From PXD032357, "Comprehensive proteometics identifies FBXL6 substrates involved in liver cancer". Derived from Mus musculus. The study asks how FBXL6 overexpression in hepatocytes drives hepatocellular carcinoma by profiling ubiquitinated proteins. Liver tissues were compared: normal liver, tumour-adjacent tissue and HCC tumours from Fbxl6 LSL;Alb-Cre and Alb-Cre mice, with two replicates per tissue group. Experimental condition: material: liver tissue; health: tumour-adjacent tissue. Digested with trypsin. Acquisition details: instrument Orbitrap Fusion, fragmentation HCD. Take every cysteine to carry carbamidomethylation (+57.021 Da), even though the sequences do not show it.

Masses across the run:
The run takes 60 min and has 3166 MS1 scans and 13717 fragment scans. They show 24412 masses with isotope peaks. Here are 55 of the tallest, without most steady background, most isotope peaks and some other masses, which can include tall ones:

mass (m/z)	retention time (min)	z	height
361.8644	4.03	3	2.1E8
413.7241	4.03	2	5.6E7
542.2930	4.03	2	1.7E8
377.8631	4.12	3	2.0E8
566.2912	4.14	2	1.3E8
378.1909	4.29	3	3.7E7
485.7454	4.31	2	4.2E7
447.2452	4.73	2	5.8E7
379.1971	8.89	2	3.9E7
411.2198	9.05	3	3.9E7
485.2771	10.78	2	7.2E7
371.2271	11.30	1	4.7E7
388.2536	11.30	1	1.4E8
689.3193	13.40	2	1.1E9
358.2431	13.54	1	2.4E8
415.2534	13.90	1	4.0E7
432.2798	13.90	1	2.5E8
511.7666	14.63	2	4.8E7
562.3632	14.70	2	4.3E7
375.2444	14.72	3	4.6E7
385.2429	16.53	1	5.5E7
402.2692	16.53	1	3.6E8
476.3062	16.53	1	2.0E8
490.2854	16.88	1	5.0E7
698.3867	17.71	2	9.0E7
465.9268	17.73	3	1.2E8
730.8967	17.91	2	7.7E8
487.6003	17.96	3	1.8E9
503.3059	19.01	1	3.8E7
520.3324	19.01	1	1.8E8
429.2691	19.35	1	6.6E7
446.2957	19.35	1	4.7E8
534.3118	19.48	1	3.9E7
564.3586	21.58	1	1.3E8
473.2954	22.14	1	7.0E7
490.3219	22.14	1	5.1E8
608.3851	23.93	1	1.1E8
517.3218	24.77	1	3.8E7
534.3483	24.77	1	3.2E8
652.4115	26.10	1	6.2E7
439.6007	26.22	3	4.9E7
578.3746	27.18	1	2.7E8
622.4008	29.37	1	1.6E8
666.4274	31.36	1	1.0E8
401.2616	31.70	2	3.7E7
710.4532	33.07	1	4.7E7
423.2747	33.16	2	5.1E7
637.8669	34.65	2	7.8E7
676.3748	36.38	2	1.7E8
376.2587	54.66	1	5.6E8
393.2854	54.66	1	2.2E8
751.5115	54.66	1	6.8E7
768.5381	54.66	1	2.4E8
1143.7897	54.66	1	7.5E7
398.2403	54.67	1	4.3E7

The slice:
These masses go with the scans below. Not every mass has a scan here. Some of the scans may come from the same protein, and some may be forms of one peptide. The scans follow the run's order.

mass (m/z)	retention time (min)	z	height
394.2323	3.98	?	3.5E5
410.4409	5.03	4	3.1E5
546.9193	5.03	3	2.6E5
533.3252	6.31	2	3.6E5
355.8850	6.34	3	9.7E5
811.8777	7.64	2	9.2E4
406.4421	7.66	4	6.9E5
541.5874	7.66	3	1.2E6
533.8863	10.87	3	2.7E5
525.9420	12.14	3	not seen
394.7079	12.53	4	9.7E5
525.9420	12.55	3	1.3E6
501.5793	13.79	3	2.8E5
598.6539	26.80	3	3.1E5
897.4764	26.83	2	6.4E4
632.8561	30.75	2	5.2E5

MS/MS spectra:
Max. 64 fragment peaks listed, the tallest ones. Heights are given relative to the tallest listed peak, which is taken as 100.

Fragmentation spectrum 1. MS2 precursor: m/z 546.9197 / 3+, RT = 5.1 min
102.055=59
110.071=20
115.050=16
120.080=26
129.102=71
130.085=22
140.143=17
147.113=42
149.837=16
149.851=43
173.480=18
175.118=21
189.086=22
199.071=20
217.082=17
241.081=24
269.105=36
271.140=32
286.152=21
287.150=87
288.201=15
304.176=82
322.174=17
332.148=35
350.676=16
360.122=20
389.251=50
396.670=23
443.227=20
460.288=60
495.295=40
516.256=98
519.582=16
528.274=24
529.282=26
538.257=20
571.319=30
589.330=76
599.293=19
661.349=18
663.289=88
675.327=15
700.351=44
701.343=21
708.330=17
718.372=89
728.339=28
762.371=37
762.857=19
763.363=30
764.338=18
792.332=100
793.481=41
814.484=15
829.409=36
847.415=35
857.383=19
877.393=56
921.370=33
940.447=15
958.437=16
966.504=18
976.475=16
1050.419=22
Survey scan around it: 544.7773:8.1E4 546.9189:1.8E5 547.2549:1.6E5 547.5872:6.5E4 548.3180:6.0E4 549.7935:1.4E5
Potential peptides:
- FRPDM(+15.99)EEEEAK(+114.04)K: very high, 99%
Interpreted peaks: 147.113 -> y1+, 389.251 -> y2+, 460.288 -> y3+, 589.330 -> y4+, 718.372 -> y5+, 847.415 -> y6+, 304.176 -> b2+, 516.256 -> b4+, 663.289 -> b5+, 332.148 -> b5++, 792.332 -> b6+, 396.670 -> b6++, 921.370 -> b7+, 1050.419 -> b8+, 129.102 -> y1-H2O+, 130.085 -> y1-NH3+, 571.319 -> y4-H2O+, 701.343 -> y5-NH3+, 829.409 -> y6-H2O+, 958.437 -> y7-H2O+, 287.150 -> b2-NH3+, 599.293 -> b5-CH4SO+, 728.339 -> b6-CH4SO+, 857.383 -> b7-CH4SO+, 764.338 -> a6+, 360.122 -> PDM(+15.99) internal, 443.227 -> EAK(+114.04) internal, 102.055 -> immonium E, 120.080 -> immonium F

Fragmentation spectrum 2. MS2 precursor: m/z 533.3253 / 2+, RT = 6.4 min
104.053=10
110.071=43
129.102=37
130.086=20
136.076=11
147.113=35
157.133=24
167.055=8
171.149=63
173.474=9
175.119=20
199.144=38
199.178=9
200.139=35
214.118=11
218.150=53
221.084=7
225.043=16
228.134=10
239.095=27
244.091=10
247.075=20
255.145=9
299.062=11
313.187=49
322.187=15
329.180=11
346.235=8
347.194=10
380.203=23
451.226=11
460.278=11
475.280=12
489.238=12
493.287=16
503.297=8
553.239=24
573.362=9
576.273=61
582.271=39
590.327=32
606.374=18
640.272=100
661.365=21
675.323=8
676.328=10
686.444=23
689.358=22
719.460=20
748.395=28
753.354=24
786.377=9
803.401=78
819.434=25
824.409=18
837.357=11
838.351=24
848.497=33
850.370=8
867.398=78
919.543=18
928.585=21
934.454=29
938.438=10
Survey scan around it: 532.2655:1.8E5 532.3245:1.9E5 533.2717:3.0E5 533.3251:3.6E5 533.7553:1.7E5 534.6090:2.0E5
Potential peptides:
- HK(+114.04)ILLEAK: very high, 99%
Interpreted peaks: 147.113 -> y1+, 218.150 -> y2+, 347.194 -> y3+, 460.278 -> y4+, 573.362 -> y5+, 686.444 -> y6+, 928.585 -> y7+, 380.203 -> b2+, 493.287 -> b3+, 606.374 -> b4+, 719.460 -> b5+, 848.497 -> b6+, 919.543 -> b7+, 129.102 -> y1-H2O+, 130.086 -> y1-NH3+, 200.139 -> y2-H2O+, 329.180 -> y3-H2O+, 475.280 -> b3-H2O+, 110.071 -> immonium H

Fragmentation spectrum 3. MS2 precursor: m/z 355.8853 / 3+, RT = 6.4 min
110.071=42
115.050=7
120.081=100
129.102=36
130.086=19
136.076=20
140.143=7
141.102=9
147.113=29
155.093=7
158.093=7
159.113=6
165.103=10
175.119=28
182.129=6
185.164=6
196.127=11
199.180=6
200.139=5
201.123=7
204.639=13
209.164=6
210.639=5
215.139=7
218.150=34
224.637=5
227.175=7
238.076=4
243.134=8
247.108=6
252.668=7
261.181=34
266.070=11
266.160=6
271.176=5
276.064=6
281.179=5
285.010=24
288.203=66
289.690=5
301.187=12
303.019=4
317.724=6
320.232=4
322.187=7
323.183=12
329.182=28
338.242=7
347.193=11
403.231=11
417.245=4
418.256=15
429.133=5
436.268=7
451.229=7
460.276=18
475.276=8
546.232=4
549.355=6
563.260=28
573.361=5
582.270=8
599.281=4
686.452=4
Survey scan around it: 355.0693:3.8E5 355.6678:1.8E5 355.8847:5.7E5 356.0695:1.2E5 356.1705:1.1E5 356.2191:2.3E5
Same neutral mass as scan 2, in a different charge state and at about the same time. The peaks in common include that scan's y1+, y2+, y3+, y4+, y5+ and y6+.
Potential peptides:
- HK(+114.04)ILLEAK: very high, 99%
Interpreted peaks: 147.113 -> y1+, 218.150 -> y2+, 347.193 -> y3+, 460.276 -> y4+, 573.361 -> y5+, 686.452 -> y6+, 129.102 -> y1-H2O+, 130.086 -> y1-NH3+, 200.139 -> y2-H2O+, 201.123 -> y2-NH3+, 329.182 -> y3-H2O+, 475.276 -> b3-H2O+, 110.071 -> immonium H

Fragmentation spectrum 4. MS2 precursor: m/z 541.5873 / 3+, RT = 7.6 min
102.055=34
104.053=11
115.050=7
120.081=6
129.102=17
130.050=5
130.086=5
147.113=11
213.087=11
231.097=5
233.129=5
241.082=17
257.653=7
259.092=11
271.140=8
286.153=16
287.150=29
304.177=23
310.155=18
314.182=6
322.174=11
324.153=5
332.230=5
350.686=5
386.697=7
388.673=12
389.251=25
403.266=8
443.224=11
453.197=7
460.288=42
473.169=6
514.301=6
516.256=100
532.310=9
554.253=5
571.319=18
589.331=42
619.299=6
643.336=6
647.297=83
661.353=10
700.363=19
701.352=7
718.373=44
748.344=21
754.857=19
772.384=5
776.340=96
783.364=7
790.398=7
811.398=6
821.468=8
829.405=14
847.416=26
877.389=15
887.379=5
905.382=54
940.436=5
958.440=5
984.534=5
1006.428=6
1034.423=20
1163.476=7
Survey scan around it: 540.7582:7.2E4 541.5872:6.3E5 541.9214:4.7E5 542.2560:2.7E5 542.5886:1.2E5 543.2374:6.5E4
Relative to scan 1, the neutral mass is about 16.00 Da lighter. Shared peaks include that scan's b2+, b4+, y1+, y2+, y3+, y4+, y5+ and y6+. Shifted by that mass, divided by the ion's charge: scan 1's b5+ to 647.297, b5++ to 324.153, b6+ to 776.340, b6++ to 388.673, b7+ to 905.382.
Potential peptides:
- FRPDMEEEEAK(+114.04)K: very high, 99%
Interpreted peaks: 147.113 -> y1+, 389.251 -> y2+, 460.288 -> y3+, 589.331 -> y4+, 718.373 -> y5+, 847.416 -> y6+, 554.253 -> y8++, 304.177 -> b2+, 516.256 -> b4+, 647.297 -> b5+, 324.153 -> b5++, 776.340 -> b6+, 388.673 -> b6++, 905.382 -> b7+, 453.197 -> b7++, 1034.423 -> b8+, 1163.476 -> b9+, 129.102 -> y1-H2O+, 130.086 -> y1-NH3+, 571.319 -> y4-H2O+, 700.363 -> y5-H2O+, 701.352 -> y5-NH3+, 350.686 -> y5-H2O++, 829.405 -> y6-H2O+, 958.440 -> y7-H2O+, 287.150 -> b2-NH3+, 887.379 -> b7-H2O+, 619.299 -> a5+, 748.344 -> a6+, 877.389 -> a7+, 1006.428 -> a8+, 213.087 -> PD internal, 231.097 -> EE-CO internal, 241.082 -> EE-H2O internal, 259.092 -> EE internal, 314.182 -> AK(+114.04) internal, 443.224 -> EAK(+114.04) internal, 473.169 -> PDME internal, 102.055 -> immonium E, 104.053 -> immonium M, 120.081 -> immonium F

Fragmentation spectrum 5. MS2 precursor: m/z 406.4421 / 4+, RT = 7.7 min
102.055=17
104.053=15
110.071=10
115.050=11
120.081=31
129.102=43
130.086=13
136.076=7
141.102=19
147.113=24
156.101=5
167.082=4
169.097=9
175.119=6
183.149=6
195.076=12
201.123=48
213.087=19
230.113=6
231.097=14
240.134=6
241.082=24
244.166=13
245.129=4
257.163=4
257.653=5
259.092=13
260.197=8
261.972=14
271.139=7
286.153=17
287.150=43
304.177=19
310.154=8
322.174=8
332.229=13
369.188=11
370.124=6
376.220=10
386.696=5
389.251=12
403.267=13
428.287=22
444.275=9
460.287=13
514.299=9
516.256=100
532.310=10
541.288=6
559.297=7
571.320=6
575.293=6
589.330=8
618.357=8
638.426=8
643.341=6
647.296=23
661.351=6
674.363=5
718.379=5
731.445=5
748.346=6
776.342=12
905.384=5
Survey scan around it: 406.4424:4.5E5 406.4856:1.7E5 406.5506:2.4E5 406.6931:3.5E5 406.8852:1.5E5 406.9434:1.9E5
The same neutral mass as scan 4, in a different charge state and at about the same time. Recurring here: scan 4's b5+, b6+, b7+, y1+, y2+, y3+, y4+ and y5+.
Potential peptides:
- FRPDMEEEEAK(+114.04)K: very high, 99%
Interpreted peaks: 147.113 -> y1+, 389.251 -> y2+, 460.287 -> y3+, 589.330 -> y4+, 718.379 -> y5+, 304.177 -> b2+, 516.256 -> b4+, 647.296 -> b5+, 776.342 -> b6+, 905.384 -> b7+, 129.102 -> y1-H2O+, 130.086 -> y1-NH3+, 571.320 -> y4-H2O+, 287.150 -> b2-NH3+, 748.346 -> a6+, 369.188 -> RPD internal, 102.055 -> immonium E, 104.053 -> immonium M, 120.081 -> immonium F

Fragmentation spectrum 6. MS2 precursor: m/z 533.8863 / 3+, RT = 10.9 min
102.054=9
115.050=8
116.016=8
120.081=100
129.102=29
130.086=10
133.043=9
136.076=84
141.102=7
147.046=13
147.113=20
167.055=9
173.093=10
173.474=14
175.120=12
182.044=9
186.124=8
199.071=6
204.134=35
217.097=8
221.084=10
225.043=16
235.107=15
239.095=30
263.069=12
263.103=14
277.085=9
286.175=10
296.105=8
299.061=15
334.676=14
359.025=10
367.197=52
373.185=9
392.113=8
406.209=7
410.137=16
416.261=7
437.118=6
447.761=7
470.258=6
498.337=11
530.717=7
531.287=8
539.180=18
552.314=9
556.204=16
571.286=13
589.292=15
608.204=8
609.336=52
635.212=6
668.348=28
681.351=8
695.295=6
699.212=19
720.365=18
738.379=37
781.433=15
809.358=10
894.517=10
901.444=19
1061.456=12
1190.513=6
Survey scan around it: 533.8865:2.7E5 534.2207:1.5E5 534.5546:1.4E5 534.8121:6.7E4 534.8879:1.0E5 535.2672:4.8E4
Potential peptides:
- FDM(+15.99)ECYEK(+114.04)YGK: very high, 99%
Interpreted peaks: 147.113 -> y1+, 204.134 -> y2+, 367.197 -> y3+, 609.336 -> y4+, 738.379 -> y5+, 901.444 -> y6+, 1190.513 -> y8+, 263.103 -> b2+, 410.137 -> b3+, 539.180 -> b4+, 699.212 -> b5+, 129.102 -> y1-H2O+, 130.086 -> y1-NH3+, 186.124 -> y2-H2O+, 720.365 -> y5-H2O+, 635.212 -> b5-CH4SO+, 235.107 -> a2+, 263.069 -> DM(+15.99) internal, 277.085 -> M(+15.99)E internal, 392.113 -> DM(+15.99)E internal, 406.209 -> K(+114.04)Y internal, 437.118 -> M(+15.99)EC internal, 102.054 -> immonium E, 120.081 -> immonium F, 133.043 -> immonium C(cam), 136.076 -> immonium Y

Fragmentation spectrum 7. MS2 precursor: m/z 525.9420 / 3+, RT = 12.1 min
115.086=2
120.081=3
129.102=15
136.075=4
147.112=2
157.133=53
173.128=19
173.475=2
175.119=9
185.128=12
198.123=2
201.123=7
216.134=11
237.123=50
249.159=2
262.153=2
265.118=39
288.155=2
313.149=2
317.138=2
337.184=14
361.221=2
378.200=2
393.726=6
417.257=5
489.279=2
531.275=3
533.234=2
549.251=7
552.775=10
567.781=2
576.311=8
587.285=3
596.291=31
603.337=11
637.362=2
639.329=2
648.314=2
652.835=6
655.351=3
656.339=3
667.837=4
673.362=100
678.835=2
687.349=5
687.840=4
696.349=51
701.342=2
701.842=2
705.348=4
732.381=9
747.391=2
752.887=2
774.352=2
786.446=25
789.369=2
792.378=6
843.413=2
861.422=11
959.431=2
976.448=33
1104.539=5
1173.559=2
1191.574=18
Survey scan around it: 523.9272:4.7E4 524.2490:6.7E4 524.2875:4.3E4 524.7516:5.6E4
Potential peptides:
- AISISKDEEWK(+114.04)R: very high, 99%
Interpreted peaks: 175.119 -> y1+, 417.257 -> y2+, 603.337 -> y3+, 732.381 -> y4+, 861.422 -> y5+, 976.448 -> y6+, 1104.539 -> y7+, 552.775 -> y7++, 1191.574 -> y8+, 596.291 -> y8++, 652.835 -> y9++, 696.349 -> y10++, 752.887 -> y11++, 185.128 -> b2+, 843.413 -> y5-H2O+, 1173.559 -> y8-H2O+, 587.285 -> y8-H2O++, 687.349 -> y10-H2O++, 687.840 -> y10-NH3++, 157.133 -> a2+, 173.128 -> IS-CO internal, 198.123 -> SK-H2O internal, 201.123 -> IS internal, 216.134 -> SK internal, 288.155 -> SIS internal

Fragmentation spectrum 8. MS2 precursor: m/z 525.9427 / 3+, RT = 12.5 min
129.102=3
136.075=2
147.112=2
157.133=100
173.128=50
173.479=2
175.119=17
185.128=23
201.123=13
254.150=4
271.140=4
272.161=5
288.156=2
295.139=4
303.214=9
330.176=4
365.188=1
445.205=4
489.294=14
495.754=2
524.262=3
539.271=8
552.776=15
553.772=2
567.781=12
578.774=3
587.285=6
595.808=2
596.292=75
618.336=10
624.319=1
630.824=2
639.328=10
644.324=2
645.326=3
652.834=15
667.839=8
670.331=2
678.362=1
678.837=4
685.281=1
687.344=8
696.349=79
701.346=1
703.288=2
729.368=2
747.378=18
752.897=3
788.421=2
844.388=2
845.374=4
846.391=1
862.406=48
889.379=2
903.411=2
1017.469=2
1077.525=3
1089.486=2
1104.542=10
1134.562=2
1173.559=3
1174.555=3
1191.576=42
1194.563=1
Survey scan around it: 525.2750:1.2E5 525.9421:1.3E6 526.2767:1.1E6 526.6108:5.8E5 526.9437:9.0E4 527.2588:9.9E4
Same precursor as scan 7 and at about the same time. A modification may sit on another residue here, which would move the fragments between the two sites. Shared peaks include scan 7's y1+, y7+, y7++, y8+, y8++, y9++, y10++ and y11++.
Potential peptides:
- AISISK(+114.04)DEEWKR: very high, 99%
Interpreted peaks: 175.119 -> y1+, 303.214 -> y2+, 489.294 -> y3+, 618.336 -> y4+, 747.378 -> y5+, 862.406 -> y6+, 1104.542 -> y7+, 552.776 -> y7++, 1191.576 -> y8+, 596.292 -> y8++, 652.834 -> y9++, 696.349 -> y10++, 752.897 -> y11++, 185.128 -> b2+, 272.161 -> b3+, 729.368 -> y5-H2O+, 365.188 -> y5-H2O++, 844.388 -> y6-H2O+, 845.374 -> y6-NH3+, 1173.559 -> y8-H2O+, 1174.555 -> y8-NH3+, 587.285 -> y8-H2O++, 644.324 -> y9-NH3++, 687.344 -> y10-H2O++, 254.150 -> b3-H2O+, 157.133 -> a2+, 173.128 -> IS-CO internal, 201.123 -> IS internal, 288.156 -> SIS internal, 330.176 -> SK(+114.04) internal, 445.205 -> SK(+114.04)D internal

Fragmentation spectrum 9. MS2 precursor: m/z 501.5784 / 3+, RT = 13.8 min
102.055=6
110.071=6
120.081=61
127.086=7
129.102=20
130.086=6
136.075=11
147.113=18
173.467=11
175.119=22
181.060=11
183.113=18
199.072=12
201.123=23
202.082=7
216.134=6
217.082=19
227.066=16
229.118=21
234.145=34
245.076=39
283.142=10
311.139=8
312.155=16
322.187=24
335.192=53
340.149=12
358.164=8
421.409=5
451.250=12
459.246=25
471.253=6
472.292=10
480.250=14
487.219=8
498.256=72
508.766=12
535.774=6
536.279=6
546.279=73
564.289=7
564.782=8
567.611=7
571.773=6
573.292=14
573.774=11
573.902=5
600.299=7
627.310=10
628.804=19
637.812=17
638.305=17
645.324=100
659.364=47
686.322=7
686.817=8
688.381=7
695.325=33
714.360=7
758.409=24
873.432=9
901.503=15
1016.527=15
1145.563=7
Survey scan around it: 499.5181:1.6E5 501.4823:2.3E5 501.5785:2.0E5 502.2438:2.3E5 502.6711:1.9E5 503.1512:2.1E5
Potential peptides:
- LDEEDK(+114.04)LSHFR: very high, 99%
Interpreted peaks: 175.119 -> y1+, 322.187 -> y2+, 459.246 -> y3+, 546.279 -> y4+, 659.364 -> y5+, 901.503 -> y6+, 451.250 -> y6++, 1016.527 -> y7+, 508.766 -> y7++, 1145.563 -> y8+, 573.292 -> y8++, 637.812 -> y9++, 695.325 -> y10++, 229.118 -> b2+, 358.164 -> b3+, 564.289 -> y8-H2O++, 564.782 -> y8-NH3++, 628.804 -> y9-H2O++, 686.322 -> y10-H2O++, 686.817 -> y10-NH3++, 340.149 -> b3-H2O+, 201.123 -> a2+, 471.253 -> DK(+114.04)L internal, 600.299 -> EDK(+114.04)L internal, 102.055 -> immonium E, 110.071 -> immonium H, 120.081 -> immonium F
Likely interfering peptide: EDIFYTSK (2+), giving 147.113 -> y1+, 234.145 -> y2+, 245.076 -> b2+, 335.192 -> y3+, 498.256 -> y4+, 645.324 -> y5+, 758.409 -> y6+, 873.432 -> y7+

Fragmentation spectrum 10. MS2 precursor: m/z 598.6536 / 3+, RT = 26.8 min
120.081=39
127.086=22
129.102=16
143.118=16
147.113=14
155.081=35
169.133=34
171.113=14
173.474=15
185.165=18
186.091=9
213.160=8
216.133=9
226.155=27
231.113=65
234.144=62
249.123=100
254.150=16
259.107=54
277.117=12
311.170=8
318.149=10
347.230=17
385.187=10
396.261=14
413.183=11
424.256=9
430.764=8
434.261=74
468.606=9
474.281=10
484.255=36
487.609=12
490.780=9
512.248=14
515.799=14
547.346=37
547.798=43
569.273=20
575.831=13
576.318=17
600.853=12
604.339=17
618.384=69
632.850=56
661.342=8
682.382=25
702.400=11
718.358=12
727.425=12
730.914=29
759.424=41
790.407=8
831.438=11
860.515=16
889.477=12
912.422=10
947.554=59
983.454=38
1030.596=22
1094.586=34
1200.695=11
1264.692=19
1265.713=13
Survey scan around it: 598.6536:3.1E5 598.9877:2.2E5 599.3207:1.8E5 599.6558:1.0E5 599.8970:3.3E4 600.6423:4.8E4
Potential peptides:
- EFGPVGIM(+15.99)SK(+114.04)AISISK: very high, 99%
Interpreted peaks: 147.113 -> y1+, 234.144 -> y2+, 347.230 -> y3+, 434.261 -> y4+, 547.346 -> y5+, 618.384 -> y6+, 860.515 -> y7+, 430.764 -> y7++, 947.554 -> y8+, 474.281 -> y8++, 1094.586 -> y9+, 547.798 -> y9++, 604.339 -> y10++, 1264.692 -> y11+, 632.850 -> y11++, 682.382 -> y12++, 730.914 -> y13++, 487.609 -> y13+++, 759.424 -> y14++, 277.117 -> b2+, 129.102 -> y1-H2O+, 216.133 -> y2-H2O+, 1030.596 -> y9-CH4SO+, 515.799 -> y9-CH4SO++, 1200.695 -> y11-CH4SO+, 600.853 -> y11-CH4SO++, 727.425 -> y14-CH4SO++, 259.107 -> b2-H2O+, 413.183 -> b4-H2O+, 512.248 -> b5-H2O+, 569.273 -> b6-H2O+, 249.123 -> a2+, 127.086 -> GP-CO internal, 143.118 -> GI-CO internal, 155.081 -> GP internal, 171.113 -> GI internal, 254.150 -> GPV internal, 311.170 -> GPVG internal, 318.149 -> GIM(+15.99) internal, 120.081 -> immonium F

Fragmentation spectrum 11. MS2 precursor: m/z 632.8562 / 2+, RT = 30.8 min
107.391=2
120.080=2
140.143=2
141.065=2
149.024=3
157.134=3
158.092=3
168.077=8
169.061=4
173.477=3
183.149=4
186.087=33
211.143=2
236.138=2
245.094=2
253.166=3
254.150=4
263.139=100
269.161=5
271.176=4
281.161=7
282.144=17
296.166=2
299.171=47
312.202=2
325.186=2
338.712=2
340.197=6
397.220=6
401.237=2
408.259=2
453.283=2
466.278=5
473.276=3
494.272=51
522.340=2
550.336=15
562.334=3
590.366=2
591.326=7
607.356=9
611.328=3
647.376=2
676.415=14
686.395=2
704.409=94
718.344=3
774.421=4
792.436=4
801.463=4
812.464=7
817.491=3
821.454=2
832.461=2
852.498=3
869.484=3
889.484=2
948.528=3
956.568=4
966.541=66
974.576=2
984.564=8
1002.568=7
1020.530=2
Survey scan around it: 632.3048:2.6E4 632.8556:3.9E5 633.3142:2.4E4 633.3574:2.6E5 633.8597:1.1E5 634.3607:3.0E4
Potential peptides:
- QGIPGPK(+114.04)PLPF: very high, 99%
Interpreted peaks: 263.139 -> y2+, 473.276 -> y4+, 812.464 -> y6+, 869.484 -> y7+, 966.541 -> y8+, 186.087 -> b2+, 299.171 -> b3+, 792.436 -> b7+, 889.484 -> b8+, 1002.568 -> b9+, 168.077 -> b2-H2O+, 169.061 -> b2-NH3+, 281.161 -> b3-H2O+, 282.144 -> b3-NH3+, 774.421 -> b7-H2O+, 984.564 -> b9-H2O+, 158.092 -> a2+, 271.176 -> a3+, 974.576 -> a9+, 183.149 -> IP-CO internal, 211.143 -> IP internal, 312.202 -> PK(+114.04)-CO internal, 325.186 -> GIPG internal, 340.197 -> PK(+114.04) internal, 397.220 -> GPK(+114.04) internal, 453.283 -> K(+114.04)PL internal, 494.272 -> PGPK(+114.04) internal, 550.336 -> PK(+114.04)PL internal, 591.326 -> PGPK(+114.04)P internal, 704.409 -> PGPK(+114.04)PL internal, 120.080 -> immonium F

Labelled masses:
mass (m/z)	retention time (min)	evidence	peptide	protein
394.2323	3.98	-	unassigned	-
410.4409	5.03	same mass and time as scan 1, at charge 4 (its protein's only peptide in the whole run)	FRPDM(+15.99)EEEEAK(+114.04)K	Psmb7 (rests on one peptide)
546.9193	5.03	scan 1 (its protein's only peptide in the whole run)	FRPDM(+15.99)EEEEAK(+114.04)K	Psmb7 (rests on one peptide)
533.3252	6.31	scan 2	HK(+114.04)ILLEAK	Kynu
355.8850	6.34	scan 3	HK(+114.04)ILLEAK	Kynu
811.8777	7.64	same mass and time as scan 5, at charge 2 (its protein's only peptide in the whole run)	FRPDMEEEEAK(+114.04)K	Psmb7 (rests on one peptide)
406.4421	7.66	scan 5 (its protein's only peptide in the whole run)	FRPDMEEEEAK(+114.04)K	Psmb7 (rests on one peptide)
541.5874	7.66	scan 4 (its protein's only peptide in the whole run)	FRPDMEEEEAK(+114.04)K	Psmb7 (rests on one peptide)
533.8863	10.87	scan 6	FDM(+15.99)ECYEK(+114.04)YGK	Cyp3a41a (or a close relative)
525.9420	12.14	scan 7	AISISKDEEWK(+114.04)R	Cyp3a41a
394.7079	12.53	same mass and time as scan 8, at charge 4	AISISK(+114.04)DEEWKR	Cyp3a41a
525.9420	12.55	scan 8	AISISK(+114.04)DEEWKR	Cyp3a41a
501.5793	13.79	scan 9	LDEEDK(+114.04)LSHFR	Kynu
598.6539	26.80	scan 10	EFGPVGIM(+15.99)SK(+114.04)AISISK	Cyp3a41a
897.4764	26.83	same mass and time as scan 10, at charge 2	EFGPVGIM(+15.99)SK(+114.04)AISISK	Cyp3a41a
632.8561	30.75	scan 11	QGIPGPK(+114.04)PLPF	Cyp3a41a (or a close relative)

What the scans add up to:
- Scans 2, 3 and 9: 2 peptides of Kynureninase (Kynu, Q9CXF0). These scans cover residues 33-43 and 156-163 of its 464 residues.
- Scans 6, 7, 8, 10 and 11: 4 peptides of Cytochrome P450 3A41 (Cyp3a41a, Q9JMA7). These scans cover residues 36-46, 60-70 and 107-128 of its 504 residues. 2 of the peptides could also come from a close relative.